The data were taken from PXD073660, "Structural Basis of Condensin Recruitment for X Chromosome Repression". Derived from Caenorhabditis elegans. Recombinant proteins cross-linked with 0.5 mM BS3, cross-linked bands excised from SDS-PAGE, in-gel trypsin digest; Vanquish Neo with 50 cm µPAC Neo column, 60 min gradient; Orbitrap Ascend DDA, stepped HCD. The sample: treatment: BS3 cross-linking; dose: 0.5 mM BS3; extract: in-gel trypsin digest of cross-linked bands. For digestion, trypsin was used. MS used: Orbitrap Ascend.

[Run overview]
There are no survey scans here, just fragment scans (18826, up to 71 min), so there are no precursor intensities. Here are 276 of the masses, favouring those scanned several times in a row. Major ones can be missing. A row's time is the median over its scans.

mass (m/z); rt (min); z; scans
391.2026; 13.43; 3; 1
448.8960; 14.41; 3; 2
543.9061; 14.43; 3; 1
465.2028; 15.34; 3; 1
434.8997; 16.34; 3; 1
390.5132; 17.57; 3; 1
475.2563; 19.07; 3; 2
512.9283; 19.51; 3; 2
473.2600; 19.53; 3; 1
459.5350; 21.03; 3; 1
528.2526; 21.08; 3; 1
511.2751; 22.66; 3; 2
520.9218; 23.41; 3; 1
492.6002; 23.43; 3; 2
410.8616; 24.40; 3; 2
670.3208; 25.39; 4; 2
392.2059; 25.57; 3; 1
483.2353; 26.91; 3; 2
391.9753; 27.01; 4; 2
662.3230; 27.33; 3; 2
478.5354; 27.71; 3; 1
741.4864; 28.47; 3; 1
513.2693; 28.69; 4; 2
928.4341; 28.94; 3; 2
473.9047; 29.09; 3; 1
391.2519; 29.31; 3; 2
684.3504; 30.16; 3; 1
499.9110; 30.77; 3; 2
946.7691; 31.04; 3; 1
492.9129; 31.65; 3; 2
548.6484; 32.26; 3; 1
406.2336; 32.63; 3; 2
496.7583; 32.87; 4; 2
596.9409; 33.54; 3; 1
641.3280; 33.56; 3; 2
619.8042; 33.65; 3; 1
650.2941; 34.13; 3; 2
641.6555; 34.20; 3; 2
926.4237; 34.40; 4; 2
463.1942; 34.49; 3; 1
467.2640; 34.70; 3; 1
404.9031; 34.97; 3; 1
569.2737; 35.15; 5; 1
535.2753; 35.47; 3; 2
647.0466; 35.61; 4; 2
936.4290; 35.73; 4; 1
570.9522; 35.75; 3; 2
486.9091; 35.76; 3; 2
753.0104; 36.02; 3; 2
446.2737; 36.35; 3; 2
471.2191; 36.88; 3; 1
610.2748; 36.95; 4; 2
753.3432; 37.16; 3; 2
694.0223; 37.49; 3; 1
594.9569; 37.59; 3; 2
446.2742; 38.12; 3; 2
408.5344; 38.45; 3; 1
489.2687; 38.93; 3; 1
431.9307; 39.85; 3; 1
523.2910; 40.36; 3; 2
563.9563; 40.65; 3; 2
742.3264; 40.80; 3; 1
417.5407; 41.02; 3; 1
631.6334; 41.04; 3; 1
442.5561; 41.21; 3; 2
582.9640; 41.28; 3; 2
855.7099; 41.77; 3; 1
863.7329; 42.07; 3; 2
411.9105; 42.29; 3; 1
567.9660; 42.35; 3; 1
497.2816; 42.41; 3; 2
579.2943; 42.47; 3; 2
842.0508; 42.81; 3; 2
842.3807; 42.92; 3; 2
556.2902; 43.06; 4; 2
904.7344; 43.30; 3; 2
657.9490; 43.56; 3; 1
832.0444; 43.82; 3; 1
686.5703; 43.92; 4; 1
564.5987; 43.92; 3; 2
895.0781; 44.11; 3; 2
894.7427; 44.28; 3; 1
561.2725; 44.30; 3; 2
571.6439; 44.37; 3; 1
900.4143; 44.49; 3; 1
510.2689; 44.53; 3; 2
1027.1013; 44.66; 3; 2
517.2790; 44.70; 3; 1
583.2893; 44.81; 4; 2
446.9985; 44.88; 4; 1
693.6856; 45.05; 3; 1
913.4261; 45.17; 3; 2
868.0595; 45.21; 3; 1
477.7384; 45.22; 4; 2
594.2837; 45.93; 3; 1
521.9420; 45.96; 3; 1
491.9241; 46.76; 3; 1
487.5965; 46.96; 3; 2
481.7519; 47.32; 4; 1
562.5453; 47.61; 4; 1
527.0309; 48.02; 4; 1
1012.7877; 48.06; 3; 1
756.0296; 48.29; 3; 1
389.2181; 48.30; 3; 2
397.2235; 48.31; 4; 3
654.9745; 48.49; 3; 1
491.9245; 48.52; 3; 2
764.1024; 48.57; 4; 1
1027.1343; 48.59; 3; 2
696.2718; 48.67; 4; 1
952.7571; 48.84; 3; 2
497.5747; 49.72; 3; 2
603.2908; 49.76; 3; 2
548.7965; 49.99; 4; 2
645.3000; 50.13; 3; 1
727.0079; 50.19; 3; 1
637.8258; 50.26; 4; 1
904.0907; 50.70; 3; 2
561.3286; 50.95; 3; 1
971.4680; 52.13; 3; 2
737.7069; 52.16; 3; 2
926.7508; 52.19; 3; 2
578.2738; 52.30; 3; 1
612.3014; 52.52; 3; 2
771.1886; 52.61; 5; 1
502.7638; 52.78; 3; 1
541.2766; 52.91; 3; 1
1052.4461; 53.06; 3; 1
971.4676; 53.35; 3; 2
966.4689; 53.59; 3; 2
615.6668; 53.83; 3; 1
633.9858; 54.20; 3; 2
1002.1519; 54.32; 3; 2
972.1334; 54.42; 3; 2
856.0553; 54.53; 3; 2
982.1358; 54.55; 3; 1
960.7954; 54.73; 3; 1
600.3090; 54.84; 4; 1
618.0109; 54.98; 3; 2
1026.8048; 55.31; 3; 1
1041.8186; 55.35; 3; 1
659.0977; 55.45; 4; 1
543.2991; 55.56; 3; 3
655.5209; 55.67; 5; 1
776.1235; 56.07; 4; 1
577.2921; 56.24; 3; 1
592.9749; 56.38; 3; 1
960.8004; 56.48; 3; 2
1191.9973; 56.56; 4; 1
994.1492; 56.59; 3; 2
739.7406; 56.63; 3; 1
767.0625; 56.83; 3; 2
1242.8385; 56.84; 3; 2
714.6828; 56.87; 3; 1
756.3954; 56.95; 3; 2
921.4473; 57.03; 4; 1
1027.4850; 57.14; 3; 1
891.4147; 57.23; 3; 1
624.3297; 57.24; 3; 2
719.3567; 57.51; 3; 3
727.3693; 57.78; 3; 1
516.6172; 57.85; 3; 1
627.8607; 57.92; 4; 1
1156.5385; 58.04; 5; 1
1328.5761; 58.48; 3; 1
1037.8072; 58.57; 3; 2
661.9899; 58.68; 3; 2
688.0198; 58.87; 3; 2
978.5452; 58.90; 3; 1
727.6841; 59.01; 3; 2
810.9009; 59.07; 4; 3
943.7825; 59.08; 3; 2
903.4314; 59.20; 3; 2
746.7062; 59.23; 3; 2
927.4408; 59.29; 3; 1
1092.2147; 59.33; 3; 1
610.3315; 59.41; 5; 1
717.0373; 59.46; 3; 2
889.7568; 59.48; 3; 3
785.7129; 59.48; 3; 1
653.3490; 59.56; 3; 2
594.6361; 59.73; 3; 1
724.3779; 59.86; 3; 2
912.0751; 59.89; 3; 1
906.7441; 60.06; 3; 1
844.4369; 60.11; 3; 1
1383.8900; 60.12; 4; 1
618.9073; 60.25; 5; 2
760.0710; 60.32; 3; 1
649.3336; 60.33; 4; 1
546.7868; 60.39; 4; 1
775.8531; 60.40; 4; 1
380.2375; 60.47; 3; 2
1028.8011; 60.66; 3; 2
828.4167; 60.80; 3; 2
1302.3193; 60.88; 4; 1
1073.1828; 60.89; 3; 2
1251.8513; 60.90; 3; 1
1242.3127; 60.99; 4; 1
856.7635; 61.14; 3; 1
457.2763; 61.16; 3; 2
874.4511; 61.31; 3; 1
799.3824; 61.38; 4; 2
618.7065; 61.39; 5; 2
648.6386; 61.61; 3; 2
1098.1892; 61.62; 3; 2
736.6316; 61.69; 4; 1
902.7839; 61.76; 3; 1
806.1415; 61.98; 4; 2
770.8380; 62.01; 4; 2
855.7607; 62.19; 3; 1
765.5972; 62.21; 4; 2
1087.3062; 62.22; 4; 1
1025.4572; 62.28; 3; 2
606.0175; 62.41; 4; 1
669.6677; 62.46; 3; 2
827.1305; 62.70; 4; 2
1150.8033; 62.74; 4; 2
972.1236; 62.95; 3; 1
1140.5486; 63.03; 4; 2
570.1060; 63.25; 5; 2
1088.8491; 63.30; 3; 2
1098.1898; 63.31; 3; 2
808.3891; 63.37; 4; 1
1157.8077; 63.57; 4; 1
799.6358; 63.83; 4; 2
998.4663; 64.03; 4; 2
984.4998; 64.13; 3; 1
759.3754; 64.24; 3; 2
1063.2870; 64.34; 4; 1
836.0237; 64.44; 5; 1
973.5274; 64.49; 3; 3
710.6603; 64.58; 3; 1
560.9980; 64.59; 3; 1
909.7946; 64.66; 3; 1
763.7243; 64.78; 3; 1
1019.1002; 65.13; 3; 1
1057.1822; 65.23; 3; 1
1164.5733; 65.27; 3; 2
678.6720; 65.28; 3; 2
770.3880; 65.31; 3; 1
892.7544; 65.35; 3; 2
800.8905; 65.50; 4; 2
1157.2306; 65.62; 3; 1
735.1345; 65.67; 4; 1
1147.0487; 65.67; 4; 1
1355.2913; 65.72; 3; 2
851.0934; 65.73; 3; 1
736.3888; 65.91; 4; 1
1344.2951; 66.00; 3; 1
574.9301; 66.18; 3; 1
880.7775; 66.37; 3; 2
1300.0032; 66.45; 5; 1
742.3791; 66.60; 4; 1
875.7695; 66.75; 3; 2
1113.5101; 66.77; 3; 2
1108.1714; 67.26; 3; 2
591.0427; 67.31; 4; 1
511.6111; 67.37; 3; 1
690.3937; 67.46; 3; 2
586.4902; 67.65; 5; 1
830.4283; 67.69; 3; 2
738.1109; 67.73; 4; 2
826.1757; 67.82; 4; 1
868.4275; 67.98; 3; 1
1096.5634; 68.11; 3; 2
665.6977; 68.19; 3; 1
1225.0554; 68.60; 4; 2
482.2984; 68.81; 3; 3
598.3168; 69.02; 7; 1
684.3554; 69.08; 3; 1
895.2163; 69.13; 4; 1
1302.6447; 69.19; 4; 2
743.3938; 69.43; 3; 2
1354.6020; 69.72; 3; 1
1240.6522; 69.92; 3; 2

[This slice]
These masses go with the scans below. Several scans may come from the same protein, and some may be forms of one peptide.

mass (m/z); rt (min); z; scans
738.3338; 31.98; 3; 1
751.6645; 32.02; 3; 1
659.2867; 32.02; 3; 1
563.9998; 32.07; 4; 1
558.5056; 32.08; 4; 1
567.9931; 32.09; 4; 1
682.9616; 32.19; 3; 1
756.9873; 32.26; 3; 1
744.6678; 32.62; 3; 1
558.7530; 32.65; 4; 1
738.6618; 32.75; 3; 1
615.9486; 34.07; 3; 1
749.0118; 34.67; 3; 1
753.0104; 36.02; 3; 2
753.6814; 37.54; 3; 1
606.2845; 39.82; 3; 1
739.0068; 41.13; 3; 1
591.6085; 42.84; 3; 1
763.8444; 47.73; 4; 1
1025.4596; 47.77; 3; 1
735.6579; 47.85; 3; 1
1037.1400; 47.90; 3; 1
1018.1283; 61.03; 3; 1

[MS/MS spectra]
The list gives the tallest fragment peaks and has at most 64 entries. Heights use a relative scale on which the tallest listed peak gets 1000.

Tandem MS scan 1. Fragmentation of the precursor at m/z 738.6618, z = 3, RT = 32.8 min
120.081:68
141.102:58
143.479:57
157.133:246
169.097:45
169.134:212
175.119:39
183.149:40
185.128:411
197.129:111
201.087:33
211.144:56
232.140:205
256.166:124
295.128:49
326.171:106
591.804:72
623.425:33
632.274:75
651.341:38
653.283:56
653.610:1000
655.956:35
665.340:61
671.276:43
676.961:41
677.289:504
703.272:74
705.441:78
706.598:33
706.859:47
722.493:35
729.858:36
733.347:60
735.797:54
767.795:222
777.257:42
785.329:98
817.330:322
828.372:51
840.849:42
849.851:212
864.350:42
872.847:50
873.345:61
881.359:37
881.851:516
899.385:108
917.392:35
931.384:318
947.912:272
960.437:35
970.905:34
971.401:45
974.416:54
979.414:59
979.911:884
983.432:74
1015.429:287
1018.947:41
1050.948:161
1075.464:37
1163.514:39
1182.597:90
Marked peaks:
y1 +R	175.119
y2 +G	232.140
y7	828.372
y12^2	703.272
y13^2 +E	767.795
y14^2 +V	817.330
y15^2 +E	881.851
y16^2 +V	931.384
y17^2 +P	979.911
y17^3	653.610
y18^2 +A	1015.429
y18^3	677.289
y19^2 +A	1050.948
b2 +LA	185.128
b3 +A	256.166
y12-CH4SO^2	671.276
y13-CH4SO^2	735.797
y14-CH4SO^2	785.329
y15-CH4SO^2	849.851
y15-H2O^2	872.847
y15-NH3^2	873.345
y16-CH4SO^2	899.385
y17-CH4SO^2	947.912
y17-H2O^2	970.905
y17-NH3^2	971.401
y18-CH4SO^2	983.432
y19-CH4SO^2	1018.947
a2	157.133
int. AP-CO	141.102
int. AP	169.097
int. PV-CO	169.134
int. PV	197.129
int. PVE	326.171
Peptide call: LAAPVEVEEM(ox)EGDN(-nh3)NRNDGR (confidence 25%) / LAAPVEVEEM(ox)EGDNN(-nh3)RNDGR (confidence 25%) / LAAPVEVEEM(ox)EGDNNRN(-nh3)DGR (confidence 25%) / other (confidence 25%)
Same sequence; the site is what is uncertain.
From: Condensin complex subunit dpy-26 (dpy-26, G5EGE9), if the peptide is right

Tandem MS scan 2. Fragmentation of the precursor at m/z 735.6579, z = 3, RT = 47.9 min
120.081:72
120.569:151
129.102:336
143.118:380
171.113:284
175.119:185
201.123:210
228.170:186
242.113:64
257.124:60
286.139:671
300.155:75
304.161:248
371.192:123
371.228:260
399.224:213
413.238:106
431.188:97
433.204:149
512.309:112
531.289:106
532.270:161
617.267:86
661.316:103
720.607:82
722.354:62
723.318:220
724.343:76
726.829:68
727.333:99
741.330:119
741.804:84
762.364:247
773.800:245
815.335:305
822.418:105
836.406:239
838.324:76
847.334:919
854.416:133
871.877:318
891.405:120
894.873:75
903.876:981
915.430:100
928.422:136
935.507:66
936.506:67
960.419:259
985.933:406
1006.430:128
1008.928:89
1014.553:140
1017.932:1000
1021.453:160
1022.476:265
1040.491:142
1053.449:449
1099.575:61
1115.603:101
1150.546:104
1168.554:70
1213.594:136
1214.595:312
Marked peaks:
y1 +R	175.119
y2 +E	304.161
y3 +E	433.204
y4 +V	532.270
y5 +E	661.316
y6 +T	762.364
y7 +E	891.405
y12^2	773.800
y13^2 +F	847.334
y14^2 +L	903.876
y15^2 +I	960.419
y16^2 +D	1017.932
y17^2 +A	1053.449
b2 +VA	171.113
b3 +D	286.139
b4 +I	399.224
b5 +L	512.309
y12-CH4SO^2	741.804
y13-CH4SO^2	815.335
y13-H2O^2	838.324
y14-CH4SO^2	871.877
y14-H2O^2	894.873
y15-CH4SO^2	928.422
y16-CH4SO^2	985.933
y16-H2O^2	1008.928
y17-CH4SO^2	1021.453
a2	143.118
a4	371.228
int. ADI	300.155
int. ADIL	413.238
imm F	120.081
Peptide call: VADILFNEQM(ox)DETEVEER plus a sodium ion in place of a proton (+21.982 Da), site not determined (confidence 90%)
From: Condensin complex subunit dpy-26 (dpy-26, G5EGE9)

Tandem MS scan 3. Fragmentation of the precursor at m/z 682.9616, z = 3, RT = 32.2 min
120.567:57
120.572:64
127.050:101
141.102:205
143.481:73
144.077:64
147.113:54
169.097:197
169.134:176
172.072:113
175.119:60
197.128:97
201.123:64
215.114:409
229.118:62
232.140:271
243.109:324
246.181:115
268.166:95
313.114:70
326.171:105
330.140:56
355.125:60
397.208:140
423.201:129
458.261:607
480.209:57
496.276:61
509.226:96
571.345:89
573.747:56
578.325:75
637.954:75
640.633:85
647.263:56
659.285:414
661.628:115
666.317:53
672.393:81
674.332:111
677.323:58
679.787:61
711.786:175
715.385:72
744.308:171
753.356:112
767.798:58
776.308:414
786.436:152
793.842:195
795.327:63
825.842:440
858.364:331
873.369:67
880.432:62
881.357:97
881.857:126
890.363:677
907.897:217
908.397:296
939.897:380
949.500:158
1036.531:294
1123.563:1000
Marked peaks:
y1 +R	175.119
y2 +G	232.140
y7^2	423.201
y9^2 +GD	509.226
y10^2 +E	573.747
y11^2 +M(ox)	647.263
y12^2 +E	711.786
y13^2 +E	776.308
y14^2 +V	825.842
y15^2 +E	890.363
y16^2 +V	939.897
y17^3 +P	659.285
b2 +AP	169.097
b3 +V	268.166
b4 +E	397.208
b5 +V	496.276
b14^2	793.842
y2-NH3	215.114
y3-NH3	330.140
y12-CH4SO^2	679.787
y13-CH4SO^2	744.308
y13-NH3^2	767.798
y15-CH4SO^2	858.364
y15-H2O^2	881.357
y15-NH3^2	881.857
y16-CH4SO^2	907.897
a2	141.102
precursor-CH4SO^3	661.628
int. PV-CO	169.134
int. PV	197.128
int. VE-CO	201.123
int. VE	229.118
int. PVE	326.171
y16-CH4SO^2 M+1	908.397
Peptide call: APVEVEEM(ox)EGDNNRNDGR (confidence 99%)
From: Condensin complex subunit dpy-26 (dpy-26, G5EGE9)

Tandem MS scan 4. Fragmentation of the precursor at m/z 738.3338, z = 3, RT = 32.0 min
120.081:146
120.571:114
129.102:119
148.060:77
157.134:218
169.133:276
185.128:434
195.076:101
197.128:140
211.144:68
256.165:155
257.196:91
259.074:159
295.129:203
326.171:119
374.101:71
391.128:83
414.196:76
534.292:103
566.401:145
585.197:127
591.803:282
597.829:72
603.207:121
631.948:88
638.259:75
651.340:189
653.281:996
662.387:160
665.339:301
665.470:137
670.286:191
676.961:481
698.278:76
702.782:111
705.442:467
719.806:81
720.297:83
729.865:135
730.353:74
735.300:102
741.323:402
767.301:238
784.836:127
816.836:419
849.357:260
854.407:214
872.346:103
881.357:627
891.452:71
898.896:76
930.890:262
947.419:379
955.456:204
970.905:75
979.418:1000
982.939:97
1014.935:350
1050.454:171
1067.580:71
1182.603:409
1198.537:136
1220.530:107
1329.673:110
Marked peaks:
y7^2	414.196
y11^2	638.259
y12^2 +E	702.782
y13^2 +E	767.301
y14^2 +V	816.836
y15^2 +E	881.357
y16^2 +V	930.890
y17^2 +P	979.418
y17^3	653.281
y18^2 +A	1014.935
y18^3	676.961
y19^2 +A	1050.454
b2 +LA	185.128
b3 +A	256.165
y13-CH4SO^2	735.300
y14-CH4SO^2	784.836
y15-CH4SO^2	849.357
y15-H2O^2	872.346
y16-CH4SO^2	898.896
y17-CH4SO^2	947.419
y17-NH3^2	970.905
y18-CH4SO^2	982.939
b7-H2O	662.387
a2	157.134
int. PVE	326.171
Peptide call: LAAPVEVEEM(ox)EGDNNRND(-h2o)GR (confidence 65%) / LAAPVEVEEM(ox)EGD(-h2o)NNRNDGR (confidence 10%) / LAAPVEVEEM(ox)E(-h2o)GDNNRNDGR (confidence 5%) / other (confidence 20%)
Same sequence; the site is what is uncertain.
From: Condensin complex subunit dpy-26 (dpy-26, G5EGE9), if the peptide is right

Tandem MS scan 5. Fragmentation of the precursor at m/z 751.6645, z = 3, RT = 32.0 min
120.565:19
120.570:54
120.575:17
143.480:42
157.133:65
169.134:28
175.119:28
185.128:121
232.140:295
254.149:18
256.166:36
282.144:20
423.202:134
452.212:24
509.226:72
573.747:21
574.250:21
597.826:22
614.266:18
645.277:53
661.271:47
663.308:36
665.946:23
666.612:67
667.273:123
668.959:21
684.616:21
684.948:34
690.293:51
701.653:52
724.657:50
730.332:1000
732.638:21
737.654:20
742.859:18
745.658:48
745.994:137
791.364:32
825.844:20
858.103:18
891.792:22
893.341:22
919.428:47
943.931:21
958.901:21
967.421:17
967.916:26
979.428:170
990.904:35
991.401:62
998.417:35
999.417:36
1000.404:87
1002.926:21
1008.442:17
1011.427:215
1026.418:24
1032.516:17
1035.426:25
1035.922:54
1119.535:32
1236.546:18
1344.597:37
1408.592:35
Marked peaks:
y1 +R	175.119
y2 +G	232.140
y7^2	423.202
y9^2 +GD	509.226
y10^2 +E	573.747
y14^2	825.844
y17^2 +PVE(na)	999.417
y17^3	666.612
y18^3 +A	690.293
b2 +LA	185.128
b3 +A	256.166
b11	1236.546
b13 +GD	1408.592
b18^2	1011.427
y17-CH4SO^2	967.421
y17-NH3^2	990.904
y18-NH3^2	1026.418
b13-CH4SO	1344.597
a2	157.133
precursor-CH4SO^3	730.332
precursor-H2O^3	745.658
precursor-NH3^3	745.994
y10^2 M+1	574.250
y17-CH4SO^2 M+1	967.916
y17-NH3^2 M+1	991.401
Peptide call: LAAPVEVEEM(ox)EGDNNRNDGR plus a sodium ion in place of a proton (+21.982 Da), site not determined (confidence 40%) / other (confidence 60%)
From: Condensin complex subunit dpy-26 (dpy-26, G5EGE9), if the peptide is right

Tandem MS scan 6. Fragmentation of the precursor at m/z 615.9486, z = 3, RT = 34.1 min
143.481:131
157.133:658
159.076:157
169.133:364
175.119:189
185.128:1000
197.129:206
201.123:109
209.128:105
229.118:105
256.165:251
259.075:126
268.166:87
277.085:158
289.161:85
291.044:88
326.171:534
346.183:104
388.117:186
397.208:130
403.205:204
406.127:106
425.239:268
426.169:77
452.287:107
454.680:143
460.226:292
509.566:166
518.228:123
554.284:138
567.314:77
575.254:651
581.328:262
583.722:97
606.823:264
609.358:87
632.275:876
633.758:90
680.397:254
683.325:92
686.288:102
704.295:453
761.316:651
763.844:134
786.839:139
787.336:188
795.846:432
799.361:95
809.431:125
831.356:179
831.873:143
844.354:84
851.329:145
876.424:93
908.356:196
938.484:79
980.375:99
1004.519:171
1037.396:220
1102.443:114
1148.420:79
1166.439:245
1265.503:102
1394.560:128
Marked peaks:
y1 +R	175.119
y2 +N	289.161
y3 +N	403.205
y4 +D	518.228
y5 +G	575.254
y6 +E	704.295
y7 +M(ox)	851.329
y7^2	426.169
y8 +E(cam)	1037.396
y9 +E	1166.439
y9^2	583.722
y10 +V	1265.503
y11 +E	1394.560
y13^2 +PV	795.846
y14^2 +A	831.356
b2 +LA	185.128
b3 +A	256.165
b5 +PV	452.287
b6 +E	581.328
b7 +V	680.397
b8 +E	809.431
y6-H2O	686.288
y7-CH4SO	787.336
y9-CH4SO	1102.443
y9-H2O	1148.420
y13-CH4SO^2	763.844
y13-H2O^2	786.839
y14-CH4SO^2	799.361
a2	157.133
int. PV-CO	169.133
int. PV	197.129
int. VE-CO	201.123
int. VE	229.118
int. M(ox)E-H2O	259.075
int. APV	268.166
int. M(ox)E	277.085
int. PVE	326.171
int. APVE	397.208
int. PVEV	425.239
int. PVEVE	554.284
Peptide call: LAAPVEVEE(cam)M(ox)EGDNNR (confidence 30%) / LAAPVEVEEM(ox)EGD(cam)NNR (confidence 20%) / LAAPVEVEEM(ox)E(cam)GDNNR (confidence 15%) / LAAPVEVE(cam)EM(ox)EGDNNR (confidence 10%) / other (confidence 25%)
Same sequence; the site is what is uncertain.
From: Condensin complex subunit dpy-26 (dpy-26, G5EGE9), if the peptide is right

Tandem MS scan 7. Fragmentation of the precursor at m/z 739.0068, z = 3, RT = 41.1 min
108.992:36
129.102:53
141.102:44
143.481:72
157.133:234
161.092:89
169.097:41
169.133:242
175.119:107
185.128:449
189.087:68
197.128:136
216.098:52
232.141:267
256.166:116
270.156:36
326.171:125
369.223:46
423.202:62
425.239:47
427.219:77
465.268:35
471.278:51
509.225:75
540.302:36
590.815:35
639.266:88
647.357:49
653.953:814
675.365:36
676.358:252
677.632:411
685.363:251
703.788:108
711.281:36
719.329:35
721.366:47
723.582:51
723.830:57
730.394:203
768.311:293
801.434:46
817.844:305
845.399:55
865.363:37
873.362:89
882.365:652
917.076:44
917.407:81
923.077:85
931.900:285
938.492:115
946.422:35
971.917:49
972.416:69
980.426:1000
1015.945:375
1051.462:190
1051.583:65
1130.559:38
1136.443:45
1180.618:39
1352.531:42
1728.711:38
Compared with scan 3, this peptide measures about 168.14 Da heavier. Recurring here: scan 3's y1, y2, y7^2 and y9^2.
Marked peaks:
y1 +R	175.119
y2 +G	232.141
y7	845.399
y7^2	423.202
y9^2 +GD	509.225
y11^2 +ME	639.266
y12^2 +E	703.788
y13^2 +E	768.311
y14^2 +V	817.844
y15^2 +E	882.365
y16^2 +V	931.900
y17^2 +P	980.426
y17^3	653.953
y18^2 +A	1015.945
y18^3	677.632
y19^2 +A	1051.462
b2 +LA	185.128
b3 +A	256.166
y15-H2O^2	873.362
y17-NH3^2	971.917
a2	157.133
int. AP-CO	141.102
int. AP	169.097
int. PV-CO	169.133
int. PV	197.128
int. PVE	326.171
int. PVEV	425.239
y17-NH3^2 M+1	972.416
Peptide call: LAAPVEVEEMEGDNNRNDGR (confidence 99%)
From: Condensin complex subunit dpy-26 (dpy-26, G5EGE9)

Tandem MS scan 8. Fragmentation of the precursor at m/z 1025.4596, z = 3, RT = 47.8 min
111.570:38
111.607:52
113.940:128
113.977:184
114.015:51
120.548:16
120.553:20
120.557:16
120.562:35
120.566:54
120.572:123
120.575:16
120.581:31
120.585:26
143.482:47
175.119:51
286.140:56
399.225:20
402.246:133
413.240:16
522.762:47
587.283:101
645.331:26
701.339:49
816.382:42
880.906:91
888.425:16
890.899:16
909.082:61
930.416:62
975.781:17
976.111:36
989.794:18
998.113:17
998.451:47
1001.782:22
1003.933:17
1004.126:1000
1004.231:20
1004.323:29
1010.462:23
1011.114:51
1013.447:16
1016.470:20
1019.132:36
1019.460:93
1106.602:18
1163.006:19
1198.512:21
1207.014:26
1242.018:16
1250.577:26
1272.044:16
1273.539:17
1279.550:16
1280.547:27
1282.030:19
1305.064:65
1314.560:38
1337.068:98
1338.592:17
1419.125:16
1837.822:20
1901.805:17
Against scan 2, this peptide measures about 869.41 Da heavier. Recurring here: scan 2's b3, b4 and y1. Shifted by that mass, divided by the ion's charge: that scan's y13^2 to 1282.030 (y20^2 here).
Marked peaks:
y1 +R	175.119
y3 +VQ	402.246
y5 +QD	645.331
y7 +NE	888.425
y8^2 +R	522.762
y9^2 +E	587.283
y11^2 +VE	701.339
y13^2 +TE	816.382
y14^2 +E	880.906
y20^2	1282.030
y22^3 +IL	930.416
b3 +VAD	286.140
b4 +I	399.225
b11	1314.560
b16	1901.805
b21^2	1279.550
b22^2 +D	1337.068
b20-NH3^2	1207.014
precursor-CH4SO^3	1004.126
precursor-H2O^3	1019.460
int. ADIL	413.240
Peptide call: VADILFNEQM(ox)DETEVEERNEQDVQR + a sodium ion in place of a proton (+21.982 Da) (site open) (confidence 90%)
From: Condensin complex subunit dpy-26 (dpy-26, G5EGE9)

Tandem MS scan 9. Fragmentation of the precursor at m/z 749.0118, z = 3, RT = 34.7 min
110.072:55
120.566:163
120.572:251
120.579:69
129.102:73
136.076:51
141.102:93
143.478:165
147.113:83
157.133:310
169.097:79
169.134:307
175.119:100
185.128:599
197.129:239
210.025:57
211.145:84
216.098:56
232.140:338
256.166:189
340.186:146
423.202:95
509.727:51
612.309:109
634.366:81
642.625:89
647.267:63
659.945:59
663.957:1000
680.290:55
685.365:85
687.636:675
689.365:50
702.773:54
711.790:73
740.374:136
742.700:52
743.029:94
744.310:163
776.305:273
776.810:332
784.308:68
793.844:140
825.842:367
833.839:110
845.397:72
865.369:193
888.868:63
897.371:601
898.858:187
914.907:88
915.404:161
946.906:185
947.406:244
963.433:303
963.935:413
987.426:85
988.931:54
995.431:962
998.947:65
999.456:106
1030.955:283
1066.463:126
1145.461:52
Relative to scan 7, the neutral mass is about 30.01 Da heavier. The peaks in common include scan 7's b2, b3, y1, y2, y7 and y7^2. Moved by the same mass, divided by the ion's charge: scan 7's y15^2 to 897.371, y16^2 to 946.906, y17^2 to 995.431, y17^3 to 663.957, y18^2 to 1030.955.
Marked peaks:
y1 +R	175.119
y2 +G	232.140
y7	845.397
y7^2	423.202
y11^2	647.267
y12^2 +E	711.790
y13^2 +E	776.305
y14^2 +V	825.842
y15^2 +E(me)	897.371
y16^2 +V	946.906
y17^2 +P	995.431
y17^3	663.957
y18^2 +A	1030.955
y18^3	687.636
y19^2 +A	1066.463
b2 +LA	185.128
b3 +A	256.166
y13-CH4SO^2	744.310
y14-CH4SO^2	793.844
y15-CH4SO^2	865.369
y16-CH4SO^2	914.907
y17-CH4SO^2	963.433
y18-CH4SO^2	998.947
a2	157.133
int. AP-CO	141.102
int. AP	169.097
int. PV-CO	169.134
int. PV	197.129
int. PVE(me)	340.186
y13^2 M+1	776.810
y16-CH4SO^2 M+1	915.404
y16^2 M+1	947.406
y17-CH4SO^2 M+1	963.935
y18-CH4SO^2 M+1	999.456
Peptide call: LAAPVE(me)VEEM(ox)EGDNNRNDGR (confidence 90%)
From: Condensin complex subunit dpy-26 (dpy-26, G5EGE9)

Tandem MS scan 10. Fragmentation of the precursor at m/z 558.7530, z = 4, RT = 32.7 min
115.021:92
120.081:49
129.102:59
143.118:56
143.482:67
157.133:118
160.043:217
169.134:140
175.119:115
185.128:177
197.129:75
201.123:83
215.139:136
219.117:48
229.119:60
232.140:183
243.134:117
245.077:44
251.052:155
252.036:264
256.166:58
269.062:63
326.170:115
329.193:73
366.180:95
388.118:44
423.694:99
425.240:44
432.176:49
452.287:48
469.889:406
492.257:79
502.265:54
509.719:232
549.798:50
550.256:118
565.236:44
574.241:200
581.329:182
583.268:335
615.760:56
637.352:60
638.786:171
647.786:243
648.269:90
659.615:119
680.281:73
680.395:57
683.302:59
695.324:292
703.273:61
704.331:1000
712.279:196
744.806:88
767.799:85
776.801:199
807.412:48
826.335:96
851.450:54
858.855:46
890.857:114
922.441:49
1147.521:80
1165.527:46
Compared with scan 9, this peptide measures about 13.03 Da lighter. The peaks in common include scan 9's b2, b3, y1 and y2. Shifted by that mass, divided by the ion's charge: that scan's y15^2 to 890.857, y17^3 to 659.615.
Marked peaks:
y1 +R	175.119
y2 +G	232.140
y6^2	366.180
y7^2 +N(deam)	423.694
y9^2 +GD	509.719
y10^2 +E	574.241
y11^3 +M(ox)	432.176
y12^2 +E	712.279
y13^2 +E	776.801
y14^2 +V	826.335
y15^2 +E	890.857
y17^3 +PV	659.615
b2 +LA	185.128
b3 +A	256.166
b5 +PV	452.287
b6 +E	581.329
b7 +V	680.395
y10-H2O^2	565.236
y12-CH4SO^2	680.281
y12-H2O^2	703.273
y13-CH4SO^2	744.806
y13-H2O^2	767.799
y15-CH4SO^2	858.855
a2	157.133
int. PVE	326.170
int. PVEV	425.240
Peptide call: LAAPVEVEEM(ox)EGDN(deam)NRNDGR (confidence 75%) / LAAPVEVEEM(ox)EGDNNRN(deam)DGR (confidence 10%) / LAAPVEVEEM(ox)EGDNN(deam)RNDGR (confidence 10%)
Same sequence; the site is what is uncertain.
From: Condensin complex subunit dpy-26 (dpy-26, G5EGE9)

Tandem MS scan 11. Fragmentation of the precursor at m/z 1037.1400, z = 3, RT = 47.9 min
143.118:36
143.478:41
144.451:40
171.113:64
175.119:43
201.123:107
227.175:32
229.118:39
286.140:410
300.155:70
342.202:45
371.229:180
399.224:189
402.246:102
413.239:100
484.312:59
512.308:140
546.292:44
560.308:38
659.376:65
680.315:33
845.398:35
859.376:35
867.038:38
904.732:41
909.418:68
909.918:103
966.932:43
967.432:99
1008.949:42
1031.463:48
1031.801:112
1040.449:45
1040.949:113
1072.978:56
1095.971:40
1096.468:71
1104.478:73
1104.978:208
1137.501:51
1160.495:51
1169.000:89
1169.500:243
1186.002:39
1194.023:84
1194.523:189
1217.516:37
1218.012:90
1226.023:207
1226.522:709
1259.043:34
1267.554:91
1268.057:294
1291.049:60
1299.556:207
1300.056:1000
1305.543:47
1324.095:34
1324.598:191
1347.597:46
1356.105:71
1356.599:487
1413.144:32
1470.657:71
Marked peaks:
y1 +R	175.119
y3 +VQ	402.246
y10^2	680.315
y14^2	909.418
y15^2 +D	966.932
y16^2 +M(ox)	1040.449
y17^2 +Q	1104.478
y18^2 +E	1169.000
y19^2 +N	1226.023
y20^2 +F	1299.556
y21^2 +L	1356.105
b2 +VA	171.113
b3 +D	286.140
b4 +I	399.224
b5 +L	512.308
b6 +F	659.376
y17-NH3^2	1095.971
y18-NH3^2	1160.495
y19-CH4SO^2	1194.023
y19-NH3^2	1217.516
y20-CH4SO^2	1267.554
y20-NH3^2	1291.049
y21-CH4SO^2	1324.095
a2	143.118
a4	371.229
a5	484.312
precursor-NH3^3	1031.463
int. ADI	300.155
int. DIL	342.202
int. ADIL	413.239
y14^2 M+1	909.918
precursor-NH3^3 M+1	1031.801
y17-NH3^2 M+1	1096.468
y18^2 M+1	1169.500
y19-CH4SO^2 M+1	1194.523
y19-NH3^2 M+1	1218.012
Peptide call: VADILFNEQM(ox)DETEVEERNEQD(cam)VQR (confidence 20%) / VADILFNEQM(ox)DETEVEERNE(cam)QDVQR (confidence 15%) / VADILFNEQM(ox)DETEVEE(cam)RNEQDVQR (confidence 15%) / VADILFNEQM(ox)DETEVE(cam)ERNEQDVQR (confidence 15%) / other (confidence 35%)
Same sequence; the site is what is uncertain.
From: Condensin complex subunit dpy-26 (dpy-26, G5EGE9), if the peptide is right

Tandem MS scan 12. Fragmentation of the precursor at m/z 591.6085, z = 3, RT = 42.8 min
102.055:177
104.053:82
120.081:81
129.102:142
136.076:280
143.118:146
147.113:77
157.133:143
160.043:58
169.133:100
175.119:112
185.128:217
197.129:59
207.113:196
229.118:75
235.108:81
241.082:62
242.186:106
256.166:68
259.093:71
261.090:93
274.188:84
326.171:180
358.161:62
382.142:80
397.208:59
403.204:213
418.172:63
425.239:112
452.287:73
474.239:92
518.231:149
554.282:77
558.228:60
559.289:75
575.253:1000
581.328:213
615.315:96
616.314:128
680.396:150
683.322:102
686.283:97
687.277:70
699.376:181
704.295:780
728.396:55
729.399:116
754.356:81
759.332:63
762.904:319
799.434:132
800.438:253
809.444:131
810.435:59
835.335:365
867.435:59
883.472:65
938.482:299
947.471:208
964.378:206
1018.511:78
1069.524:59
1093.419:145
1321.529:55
Compared with scan 7, the neutral mass is about 442.19 Da lighter. Shared peaks include scan 7's b2, b3 and y1. Shifted by that mass, divided by the ion's charge: scan 7's y7 to 403.204 (y3 here), y11^2 to 418.172 (y7^2 here), y17^2 to 759.332 (y13^2 here).
Marked peaks:
y1 +R	175.119
y3 +NN	403.204
y4 +D	518.231
y5 +G	575.253
y6 +E	704.295
y7 +M	835.335
y7^2	418.172
y8 +E	964.378
y9 +E	1093.419
y11 +EV	1321.529
y13^2 +PV	759.332
b2 +LA	185.128
b3 +A	256.166
b5 +PV	452.287
b6 +E	581.328
b7 +V	680.396
b8 +E	809.444
b9 +E	938.482
b10 +M	1069.524
y5-NH3	558.228
y6-H2O	686.283
a2	157.133
int. PV-CO	169.133
int. PV	197.129
int. VE	229.118
int. EE-H2O	241.082
int. EE	259.093
int. EM	261.090
int. PVE	326.171
int. EVE	358.161
int. APVE	397.208
int. PVEV	425.239
int. PVEVE	554.282
int. PVEVEE	683.322
imm E	102.055
imm M	104.053
Peptide call: LAAPVEVEEMEGDNNR (confidence 99%)
From: Condensin complex subunit dpy-26 (dpy-26, G5EGE9)

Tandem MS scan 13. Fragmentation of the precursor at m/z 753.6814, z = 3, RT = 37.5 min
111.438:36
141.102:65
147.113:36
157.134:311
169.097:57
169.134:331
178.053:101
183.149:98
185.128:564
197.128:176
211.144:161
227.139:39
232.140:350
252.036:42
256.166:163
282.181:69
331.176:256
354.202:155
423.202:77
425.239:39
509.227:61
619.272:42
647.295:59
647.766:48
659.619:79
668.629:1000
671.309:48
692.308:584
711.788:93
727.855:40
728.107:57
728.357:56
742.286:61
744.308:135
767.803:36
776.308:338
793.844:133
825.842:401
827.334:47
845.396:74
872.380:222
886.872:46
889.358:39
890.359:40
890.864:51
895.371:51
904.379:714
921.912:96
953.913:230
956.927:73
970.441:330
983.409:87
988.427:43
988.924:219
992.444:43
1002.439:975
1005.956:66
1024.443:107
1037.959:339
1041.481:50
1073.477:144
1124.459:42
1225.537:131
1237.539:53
Marked peaks:
y2 +GR	232.140
y7	845.396
y7^2	423.202
y9^2 +GD	509.227
y12^2 +EM(ox)E	711.788
y13^2 +E	776.308
y14^2 +V	825.842
y15^2 +E	890.359
y17^2 +PV	988.427
y13-CH4SO^2	744.308
y13-NH3^2	767.803
y14-CH4SO^2	793.844
y15^2 M+1	890.864
Peptide call: (me2)-LAAPVEVEEM(ox)EGDNNRNDGR (confidence 40%) / other (confidence 60%)
From: Condensin complex subunit dpy-26 (dpy-26, G5EGE9), if the peptide is right

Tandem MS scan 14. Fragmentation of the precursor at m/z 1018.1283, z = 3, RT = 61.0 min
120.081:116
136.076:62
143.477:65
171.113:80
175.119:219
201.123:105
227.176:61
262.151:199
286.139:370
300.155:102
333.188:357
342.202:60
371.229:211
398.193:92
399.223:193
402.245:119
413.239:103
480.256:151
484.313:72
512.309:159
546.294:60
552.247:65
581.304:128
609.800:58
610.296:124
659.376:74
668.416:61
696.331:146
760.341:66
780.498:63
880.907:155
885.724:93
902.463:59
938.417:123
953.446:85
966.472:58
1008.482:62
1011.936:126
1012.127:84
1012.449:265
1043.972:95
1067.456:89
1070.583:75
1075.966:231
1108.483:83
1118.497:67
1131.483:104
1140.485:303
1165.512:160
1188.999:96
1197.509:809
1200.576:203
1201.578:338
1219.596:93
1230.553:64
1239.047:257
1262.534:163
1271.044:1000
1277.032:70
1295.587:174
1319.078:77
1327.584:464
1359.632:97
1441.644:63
Relative to scan 8, this peptide measures about 21.99 Da lighter. Recurring here: scan 8's b3, b4, y1, y3 and y14^2. Moved by the same mass, divided by the ion's charge: scan 8's y20^2 to 1271.044.
Marked peaks:
y1 +R	175.119
y3 +VQ	402.245
y14^2	880.907
y15^2 +D	938.417
y16^2 +M(ox)	1011.936
y17^2 +Q	1075.966
y18^2 +E	1140.485
y19^2 +N	1197.509
y20^2 +F	1271.044
y21^2 +L	1327.584
y23^2 +DI	1441.644
b2 +VA	171.113
b3 +D	286.139
b4 +I	399.223
b5 +L	512.309
b6 +F	659.376
b8 +NE	902.463
y17-CH4SO^2	1043.972
y17-NH3^2	1067.456
y18-CH4SO^2	1108.483
y19-CH4SO^2	1165.512
y19-NH3^2	1188.999
y20-CH4SO^2	1239.047
y20-NH3^2	1262.534
y21-CH4SO^2	1295.587
y21-NH3^2	1319.078
a4	371.229
a5	484.313
precursor-H2O^3	1012.127
precursor-NH3^3	1012.449
int. IL	227.176
int. ADI	300.155
int. DIL	342.202
int. ADIL	413.239
imm F	120.081
Peptide call: VADILFNEQM(ox)DETEVEERNEQDVQR (confidence 99%)
From: Condensin complex subunit dpy-26 (dpy-26, G5EGE9)

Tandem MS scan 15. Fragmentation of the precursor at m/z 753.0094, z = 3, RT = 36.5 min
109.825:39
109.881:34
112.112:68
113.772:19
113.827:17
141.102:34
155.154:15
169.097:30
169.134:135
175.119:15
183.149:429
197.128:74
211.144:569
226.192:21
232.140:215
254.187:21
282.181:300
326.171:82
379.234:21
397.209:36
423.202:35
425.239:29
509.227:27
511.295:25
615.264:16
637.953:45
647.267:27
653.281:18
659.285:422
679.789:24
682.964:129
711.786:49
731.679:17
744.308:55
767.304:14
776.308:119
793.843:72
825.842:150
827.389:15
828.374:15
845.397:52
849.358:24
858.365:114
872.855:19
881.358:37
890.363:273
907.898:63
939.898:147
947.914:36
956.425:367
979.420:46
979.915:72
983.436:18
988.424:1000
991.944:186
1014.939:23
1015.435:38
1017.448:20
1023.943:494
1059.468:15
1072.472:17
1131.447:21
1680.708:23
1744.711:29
Against scan 9, this peptide measures about 11.99 Da heavier. Recurring here: that scan's y1, y2, y7, y7^2, y11^2, y12^2, y13^2 and y14^2.
Marked peaks:
y1 +R	175.119
y2 +G	232.140
y7	845.397
y7^2	423.202
y9 +GD	1017.448
y9^2	509.227
y11^2 +M(ox)E	647.267
y12^2 +E	711.786
y13^2 +E	776.308
y14^2 +V	825.842
y15^2 +E	890.363
y16^2 +V	939.898
y17^2 +P	988.424
y17^3	659.285
y18^2 +A	1023.943
y18^3	682.964
y19^2 +A	1059.468
b2 +(+26)-LA	211.144
b3 +A	282.181
b4 +P	379.234
y7-H2O	827.389
y7-NH3	828.374
y11-CH4SO^2	615.264
y12-CH4SO^2	679.789
y13-CH4SO^2	744.308
y13-H2O^2	767.304
y14-CH4SO^2	793.843
y15-CH4SO^2	858.365
y15-H2O^2	881.358
y16-CH4SO^2	907.898
y17-CH4SO^2	956.425
y17-H2O^2	979.420
y17-NH3^2	979.915
y18-CH4SO^2	991.944
y18-H2O^2	1014.939
y18-NH3^2	1015.435
a1	112.112
a2	183.149
a3	254.187
precursor-CH4SO^3	731.679
int. AP-CO	141.102
int. AP	169.097
int. PV-CO	169.134
int. PV	197.128
int. PVE	326.171
int. APVE	397.209
int. PVEV	425.239
Peptide call: (+26)-LAAPVEVEEM(ox)EGDNNRNDGR (confidence 80%) / other (confidence 20%)
From: Condensin complex subunit dpy-26 (dpy-26, G5EGE9), if the peptide is right

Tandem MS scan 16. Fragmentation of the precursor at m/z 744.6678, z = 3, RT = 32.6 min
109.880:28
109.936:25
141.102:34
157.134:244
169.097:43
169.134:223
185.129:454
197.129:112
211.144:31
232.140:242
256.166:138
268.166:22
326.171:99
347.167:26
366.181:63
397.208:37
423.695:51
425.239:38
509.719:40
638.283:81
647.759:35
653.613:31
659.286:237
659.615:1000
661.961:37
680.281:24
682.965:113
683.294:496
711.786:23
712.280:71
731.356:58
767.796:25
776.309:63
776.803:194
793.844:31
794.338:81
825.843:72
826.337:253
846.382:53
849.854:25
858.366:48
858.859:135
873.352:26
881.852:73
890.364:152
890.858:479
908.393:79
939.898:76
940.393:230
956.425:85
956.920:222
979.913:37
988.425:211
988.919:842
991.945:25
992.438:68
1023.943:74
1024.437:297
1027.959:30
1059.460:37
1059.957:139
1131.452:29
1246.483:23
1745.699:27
Against scan 9, this peptide measures about 13.03 Da lighter. Shared peaks include scan 9's b2, b3 and y2. Shifted by that mass, divided by the ion's charge: scan 9's y15^2 to 890.858, y16^2 to 940.393, y17^2 to 988.919, y17^3 to 659.615, y18^2 to 1024.437.
Marked peaks:
y2 +GR	232.140
y3 +D	347.167
y6 +NRN	731.356
y6^2	366.181
y7 +N(deam)	846.382
y7^2	423.695
y9^2 +GD	509.719
y11^2 +M(ox)E	647.759
y12^2 +E	712.280
y13^2 +E	776.803
y14^2 +V	826.337
y15^2 +E	890.858
y16^2 +V	940.393
y17^2 +P	988.919
y17^3	659.615
y18^2 +A	1024.437
y18^3	683.294
y19^2 +A	1059.957
b2 +LA	185.129
b3 +A	256.166
y12-CH4SO^2	680.281
y13-H2O^2	767.796
y14-CH4SO^2	794.338
y15-CH4SO^2	858.859
y15-H2O^2	881.852
y16-CH4SO^2	908.393
y17-CH4SO^2	956.920
y17-H2O^2	979.913
y18-CH4SO^2	992.438
y19-CH4SO^2	1027.959
a2	157.134
int. AP-CO	141.102
int. AP	169.097
int. PV-CO	169.134
int. PV	197.129
int. APV	268.166
int. PVE	326.171
int. APVE	397.208
int. PVEV	425.239
Peptide call: LAAPVEVEEM(ox)EGDN(deam)NRNDGR (confidence 98%)
From: Condensin complex subunit dpy-26 (dpy-26, G5EGE9)

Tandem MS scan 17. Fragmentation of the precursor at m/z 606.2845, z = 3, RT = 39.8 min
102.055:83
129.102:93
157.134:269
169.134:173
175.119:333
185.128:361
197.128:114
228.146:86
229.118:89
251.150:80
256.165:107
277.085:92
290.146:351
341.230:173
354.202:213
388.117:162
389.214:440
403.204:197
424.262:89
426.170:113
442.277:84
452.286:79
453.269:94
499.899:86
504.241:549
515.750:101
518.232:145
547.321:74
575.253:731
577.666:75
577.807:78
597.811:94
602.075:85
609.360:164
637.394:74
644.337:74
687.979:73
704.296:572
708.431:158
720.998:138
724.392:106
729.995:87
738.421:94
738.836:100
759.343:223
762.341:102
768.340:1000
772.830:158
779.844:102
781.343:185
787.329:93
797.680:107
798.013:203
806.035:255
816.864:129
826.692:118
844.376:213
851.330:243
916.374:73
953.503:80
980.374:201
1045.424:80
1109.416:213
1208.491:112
Against scan 12, the neutral mass is about 44.03 Da heavier. The peaks in common include that scan's y1, y3, y4, y5 and y6.
Marked peaks:
y1 +R	175.119
y3 +NN	403.204
y4 +D	518.232
y5 +G	575.253
y6 +E	704.296
y7 +M(ox)	851.330
y7^2	426.170
y8 +E	980.374
y9 +E	1109.416
y10 +V	1208.491
b6	609.360
b7 +V	708.431
y7-CH4SO	787.329
y8-CH4SO	916.374
y9-CH4SO	1045.424
imm E	102.055
Peptide call: (me2)-LAAPVEVEEM(ox)EGDNNR (confidence 90%)
From: Condensin complex subunit dpy-26 (dpy-26, G5EGE9)

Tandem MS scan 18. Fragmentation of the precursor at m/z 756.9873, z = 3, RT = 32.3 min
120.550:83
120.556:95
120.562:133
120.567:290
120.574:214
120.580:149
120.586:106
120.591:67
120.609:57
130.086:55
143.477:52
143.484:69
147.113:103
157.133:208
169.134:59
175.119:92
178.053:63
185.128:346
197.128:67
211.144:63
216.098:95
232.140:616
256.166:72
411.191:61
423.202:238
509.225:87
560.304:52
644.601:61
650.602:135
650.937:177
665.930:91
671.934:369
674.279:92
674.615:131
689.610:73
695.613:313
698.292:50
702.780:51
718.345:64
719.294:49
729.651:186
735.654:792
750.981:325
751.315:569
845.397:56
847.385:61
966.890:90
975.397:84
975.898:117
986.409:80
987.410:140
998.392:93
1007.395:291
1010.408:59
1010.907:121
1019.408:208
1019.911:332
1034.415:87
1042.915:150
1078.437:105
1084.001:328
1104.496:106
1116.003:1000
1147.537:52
Marked peaks:
y1 +R	175.119
y2 +G	232.140
y7	845.397
y7^2	423.202
y9^2 +GD	509.225
y17^2	1007.395
y17^3	671.934
y18^2 +A	1042.915
y18^3	695.613
y19^2 +A	1078.437
y19^3	719.294
b2 +LA	185.128
b3 +A	256.166
b7	718.345
b8 +E	847.385
b18^2	1019.408
y12-H2O^2	702.780
y17-CH4SO^2	975.397
y17-H2O^2	998.392
b18-H2O^2	1010.408
a2	157.133
precursor-CH4SO^3	735.654
precursor-H2O^3	750.981
precursor-NH3^3	751.315
y17-CH4SO^2 M+1	975.898
b18-H2O^2 M+1	1010.907
b18^2 M+1	1019.911
Peptide call: LAAPVEVEEM(ox)EGDNNRNDGR plus a calcium ion in place of two protons (+37.947 Da), site not determined (confidence 40%) / other (confidence 60%)
From: Condensin complex subunit dpy-26 (dpy-26, G5EGE9), if the peptide is right

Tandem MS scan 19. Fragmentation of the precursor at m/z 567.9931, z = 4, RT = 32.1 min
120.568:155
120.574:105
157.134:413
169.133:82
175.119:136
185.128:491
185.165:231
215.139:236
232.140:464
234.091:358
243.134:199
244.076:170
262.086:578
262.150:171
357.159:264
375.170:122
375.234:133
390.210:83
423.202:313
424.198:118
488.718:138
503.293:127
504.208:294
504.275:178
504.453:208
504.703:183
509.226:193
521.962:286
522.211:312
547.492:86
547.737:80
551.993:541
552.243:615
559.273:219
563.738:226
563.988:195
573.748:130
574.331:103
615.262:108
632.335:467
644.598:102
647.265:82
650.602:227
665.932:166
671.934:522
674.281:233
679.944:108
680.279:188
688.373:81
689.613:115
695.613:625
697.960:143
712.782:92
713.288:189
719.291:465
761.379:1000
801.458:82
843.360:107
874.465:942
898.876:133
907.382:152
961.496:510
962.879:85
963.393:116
Marked peaks:
y1 +R	175.119
y2 +G	232.140
y7^2	423.202
y9^2 +GD	509.226
y10^2 +E	573.748
y11^2 +M(ox)	647.265
y17^3	671.934
y18^3 +A	695.613
y18^4	521.962
y19^3 +A	719.291
b2 +LA	185.128
y11-CH4SO^2	615.262
a2	157.134
precursor-CH4SO^4	551.993
precursor-NH3^4	563.738
y18^4 M+1	522.211
precursor-CH4SO^4 M+1	552.243
precursor-NH3^4 M+1	563.988
Peptide call: LAAPVEVEEM(ox)EGDNNRNDGR + a calcium ion in place of two protons (+37.947 Da) (site open) (confidence 40%) / other (confidence 60%)
From: Condensin complex subunit dpy-26 (dpy-26, G5EGE9), if the peptide is right

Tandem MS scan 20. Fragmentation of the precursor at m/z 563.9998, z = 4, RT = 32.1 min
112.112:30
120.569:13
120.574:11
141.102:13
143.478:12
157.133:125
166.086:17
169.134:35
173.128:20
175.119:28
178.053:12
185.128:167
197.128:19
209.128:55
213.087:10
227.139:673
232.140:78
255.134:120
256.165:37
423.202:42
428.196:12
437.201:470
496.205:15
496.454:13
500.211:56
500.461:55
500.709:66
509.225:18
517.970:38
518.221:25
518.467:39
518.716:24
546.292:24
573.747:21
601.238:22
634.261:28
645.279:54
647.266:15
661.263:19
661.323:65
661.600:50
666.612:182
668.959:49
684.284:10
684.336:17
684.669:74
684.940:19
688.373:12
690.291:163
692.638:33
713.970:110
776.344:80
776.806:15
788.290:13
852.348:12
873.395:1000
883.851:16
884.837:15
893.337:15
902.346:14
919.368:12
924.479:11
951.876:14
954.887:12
Against scan 9, the neutral mass is about 7.96 Da heavier. Shared peaks include that scan's b2, b3, y1, y2, y7^2 and y11^2. Moved by the same mass, divided by the ion's charge: scan 9's y17^3 to 666.612, y18^3 to 690.291.
Marked peaks:
y1 +R	175.119
y2 +G	232.140
y7^2	423.202
y9^2 +GD	509.225
y10^2 +E	573.747
y11^2 +M(ox)	647.266
y15^3	601.238
y16^3 +V	634.261
y17^3 +P	666.612
y17^4	500.211
y18^3 +A	690.291
y18^4	517.970
y19^3 +A	713.970
b2 +LA	185.128
b3 +A	256.165
y9-NH3^2	500.709
a2	157.133
y17^4 M+1	500.461
y18^4 M+1	518.221
Peptide call: LAAPVEVEEM(ox)EGDNNRNDGR and a sodium ion in place of a proton (+21.982 Da), position not fixed by the fragments (confidence 90%)
From: Condensin complex subunit dpy-26 (dpy-26, G5EGE9)

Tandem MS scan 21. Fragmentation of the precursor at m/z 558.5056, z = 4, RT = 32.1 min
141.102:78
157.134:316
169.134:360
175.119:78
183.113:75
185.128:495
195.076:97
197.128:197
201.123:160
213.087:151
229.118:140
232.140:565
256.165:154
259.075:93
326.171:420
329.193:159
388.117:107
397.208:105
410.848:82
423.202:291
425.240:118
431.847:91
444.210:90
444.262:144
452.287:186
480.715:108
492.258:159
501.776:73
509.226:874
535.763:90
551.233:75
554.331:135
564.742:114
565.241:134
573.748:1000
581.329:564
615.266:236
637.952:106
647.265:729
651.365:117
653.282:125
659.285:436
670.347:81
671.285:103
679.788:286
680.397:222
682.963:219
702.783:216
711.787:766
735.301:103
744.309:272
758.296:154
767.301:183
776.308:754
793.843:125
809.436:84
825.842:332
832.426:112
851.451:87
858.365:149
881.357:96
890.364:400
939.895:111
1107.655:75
Relative to scan 16, the neutral mass is about 0.99 Da lighter. Recurring here: scan 16's b2, b3 and y2. Moved by the same mass, divided by the ion's charge: scan 16's y7^2 to 423.202, y9^2 to 509.226, y11^2 to 647.265, y12^2 to 711.787, y13^2 to 776.308.
Marked peaks:
y1 +R	175.119
y2 +G	232.140
y7^2	423.202
y8^2 +D	480.715
y9^2 +G	509.226
y10^2 +E	573.748
y11^2 +M(ox)	647.265
y11^3	431.847
y12^2 +E	711.787
y13^2 +E	776.308
y14^2 +V	825.842
y15^2 +E	890.364
y16^2 +V	939.895
y17^3 +P	659.285
y18^3 +A	682.963
b2 +LA	185.128
b3 +A	256.165
b5 +PV	452.287
b6 +E	581.329
b7 +V	680.397
b8 +E	809.436
y10-H2O^2	564.742
y11-CH4SO^2	615.266
y12-CH4SO^2	679.788
y12-H2O^2	702.783
y13-CH4SO^2	744.309
y13-H2O^2	767.301
y14-CH4SO^2	793.843
y15-CH4SO^2	858.365
y15-H2O^2	881.357
a2	157.134
int. PV-CO	169.134
int. PV	197.128
int. VE-CO	201.123
int. VE	229.118
int. PVE	326.171
int. APVE	397.208
int. PVEV	425.240
y10-H2O^2 M+1	565.241
Peptide call: LAAPVEVEEM(ox)EGDNNRNDGR (confidence 99%)
From: Condensin complex subunit dpy-26 (dpy-26, G5EGE9)

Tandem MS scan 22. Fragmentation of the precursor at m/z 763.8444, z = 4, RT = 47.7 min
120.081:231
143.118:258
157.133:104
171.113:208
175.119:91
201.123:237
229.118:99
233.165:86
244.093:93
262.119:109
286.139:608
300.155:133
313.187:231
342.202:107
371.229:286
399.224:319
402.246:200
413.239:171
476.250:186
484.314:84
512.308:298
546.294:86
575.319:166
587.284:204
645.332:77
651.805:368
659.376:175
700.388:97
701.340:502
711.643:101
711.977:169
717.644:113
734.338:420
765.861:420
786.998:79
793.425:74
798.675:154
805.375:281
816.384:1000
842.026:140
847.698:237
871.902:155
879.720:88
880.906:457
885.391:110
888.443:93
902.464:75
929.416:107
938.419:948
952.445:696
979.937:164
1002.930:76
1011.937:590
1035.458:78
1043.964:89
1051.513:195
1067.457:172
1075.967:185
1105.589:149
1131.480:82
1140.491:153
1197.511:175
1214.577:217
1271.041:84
Same neutral mass as scan 14, at another charge, but 13 min earlier. The peaks in common include scan 14's y3, y14^2, y15^2, y16^2, y17^2, y18^2, y19^2 and y20^2.
Marked peaks:
y1 +R	175.119
y3 +VQ	402.246
y5 +QD	645.332
y9^2	587.284
y10^2 +E	651.805
y11^2 +V	701.340
y12^2 +E	765.861
y13^2 +T	816.384
y14^2 +E	880.906
y15^2 +D	938.419
y16^2 +M(ox)	1011.937
y17^2 +Q	1075.967
y17^3	717.644
y18^2 +E	1140.491
y19^2 +N	1197.511
y19^3	798.675
y20^2 +F	1271.041
y20^3	847.698
y21^3 +L	885.391
b2 +VA	171.113
b3 +D	286.139
b4 +I	399.224
b5 +L	512.308
b6 +F	659.376
b8 +NE	902.464
y14-H2O^2	871.902
y15-H2O^2	929.416
y16-CH4SO^2	979.937
y16-H2O^2	1002.930
y17-CH4SO^2	1043.964
y17-NH3^2	1067.457
a2	143.118
a4	371.229
a5	484.314
int. DI-CO	201.123
int. DI	229.118
int. NE	244.093
int. FN	262.119
int. ADI	300.155
int. DIL	342.202
int. ADIL	413.239
imm F	120.081
Peptide call: VADILFNEQM(ox)DETEVEERNEQDVQR (confidence 90%)
From: Condensin complex subunit dpy-26 (dpy-26, G5EGE9)

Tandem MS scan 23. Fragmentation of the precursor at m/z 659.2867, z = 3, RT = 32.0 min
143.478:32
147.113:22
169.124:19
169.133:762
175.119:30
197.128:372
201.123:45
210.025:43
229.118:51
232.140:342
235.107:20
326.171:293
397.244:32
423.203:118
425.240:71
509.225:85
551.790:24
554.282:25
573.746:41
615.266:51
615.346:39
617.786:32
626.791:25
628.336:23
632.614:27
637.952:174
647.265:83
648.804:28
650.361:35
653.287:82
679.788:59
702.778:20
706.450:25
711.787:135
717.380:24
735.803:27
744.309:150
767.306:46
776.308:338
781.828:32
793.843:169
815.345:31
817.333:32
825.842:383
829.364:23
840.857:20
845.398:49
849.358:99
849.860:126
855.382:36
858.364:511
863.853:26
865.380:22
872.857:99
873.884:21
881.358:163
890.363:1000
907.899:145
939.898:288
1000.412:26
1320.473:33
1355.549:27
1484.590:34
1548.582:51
Relative to scan 3, the neutral mass is about 71.02 Da lighter. Recurring here: that scan's y9^2, y10^2, y11^2, y12^2, y13^2, y14^2, y15^2 and y16^2.
Marked peaks:
y1 +R	175.119
y2 +G	232.140
y7	845.398
y7^2	423.203
y9^2 +GD	509.225
y10^2 +E	573.746
y11^2 +M(ox)	647.265
y12^2 +E	711.787
y13^2 +E	776.308
y14^2 +V	825.842
y15^2 +E	890.363
y16^2 +V	939.898
b2 +PV	197.128
b3 +E	326.171
b4 +V	425.240
b5 +E	554.282
b14^2	815.345
b15^2 +D	872.857
y9-NH3	1000.412
y11-CH4SO^2	615.266
y12-CH4SO^2	679.788
y12-H2O^2	702.778
y13-CH4SO^2	744.309
y13-H2O^2	767.306
y14-CH4SO^2	793.843
y14-NH3^2	817.333
y15-CH4SO^2	858.364
y15-H2O^2	881.358
y16-CH4SO^2	907.899
b15-H2O^2	863.853
a2	169.133
a4	397.244
precursor-CH4SO^3	637.952
precursor-H2O^3	653.287
int. VE-CO	201.123
int. VE	229.118
Peptide call: PVEVEEM(ox)EGDNNRNDGR (confidence 99%)
From: Condensin complex subunit dpy-26 (dpy-26, G5EGE9)

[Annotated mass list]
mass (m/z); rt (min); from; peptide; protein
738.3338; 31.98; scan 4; LAAPVEVEEM(ox)EGDNNRND(-h2o)GR (uncertain); dpy-26, if the peptide is right
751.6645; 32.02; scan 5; LAAPVEVEEM(ox)EGDNNRNDGR, carrying a sodium ion in place of a proton (+21.982 Da) at an undetermined site (only a guess); dpy-26, if the peptide is right
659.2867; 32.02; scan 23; PVEVEEM(ox)EGDNNRNDGR; dpy-26
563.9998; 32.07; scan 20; LAAPVEVEEM(ox)EGDNNRNDGR + a sodium ion in place of a proton (+21.982 Da) (site open); dpy-26
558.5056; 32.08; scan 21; LAAPVEVEEM(ox)EGDNNRNDGR; dpy-26
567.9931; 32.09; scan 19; LAAPVEVEEM(ox)EGDNNRNDGR with a calcium ion in place of two protons (+37.947 Da) (unlocalised) (only a guess); dpy-26, if the peptide is right
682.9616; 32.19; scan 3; APVEVEEM(ox)EGDNNRNDGR; dpy-26
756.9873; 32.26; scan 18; LAAPVEVEEM(ox)EGDNNRNDGR and a calcium ion in place of two protons (+37.947 Da), position not fixed by the fragments (only a guess); dpy-26, if the peptide is right
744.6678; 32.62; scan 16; LAAPVEVEEM(ox)EGDN(deam)NRNDGR; dpy-26
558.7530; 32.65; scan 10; LAAPVEVEEM(ox)EGDN(deam)NRNDGR (site uncertain); dpy-26
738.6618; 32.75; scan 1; LAAPVEVEEM(ox)EGDN(-nh3)NRNDGR (only a guess); dpy-26, if the peptide is right
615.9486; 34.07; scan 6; LAAPVEVEE(cam)M(ox)EGDNNR (only a guess); dpy-26, if the peptide is right
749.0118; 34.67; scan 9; LAAPVE(me)VEEM(ox)EGDNNRNDGR; dpy-26
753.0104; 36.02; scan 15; (+26)-LAAPVEVEEM(ox)EGDNNRNDGR (uncertain); dpy-26, if the peptide is right
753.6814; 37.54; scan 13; (me2)-LAAPVEVEEM(ox)EGDNNRNDGR (only a guess); dpy-26, if the peptide is right
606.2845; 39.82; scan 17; (me2)-LAAPVEVEEM(ox)EGDNNR; dpy-26
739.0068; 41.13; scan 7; LAAPVEVEEMEGDNNRNDGR; dpy-26
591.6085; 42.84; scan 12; LAAPVEVEEMEGDNNR; dpy-26
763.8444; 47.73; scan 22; VADILFNEQM(ox)DETEVEERNEQDVQR; dpy-26
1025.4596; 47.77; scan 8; VADILFNEQM(ox)DETEVEERNEQDVQR plus a sodium ion in place of a proton (+21.982 Da), site not determined; dpy-26
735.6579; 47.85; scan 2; VADILFNEQM(ox)DETEVEER plus a sodium ion in place of a proton (+21.982 Da), site not determined; dpy-26
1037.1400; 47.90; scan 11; VADILFNEQM(ox)DETEVEERNEQD(cam)VQR (only a guess); dpy-26, if the peptide is right
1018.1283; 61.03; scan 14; VADILFNEQM(ox)DETEVEERNEQDVQR; dpy-26

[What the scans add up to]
- Scans 2, 3, 7, 8, 9, 10, 12, 14, 16, 17, 20, 21, 22 and 23: 6 peptides of Condensin complex subunit dpy-26 (dpy-26, G5EGE9). These scans cover residues 665-709 of its 1263 residues. Scans 1, 4, 5, 6, 11, 13, 15, 18 and 19 may belong here too.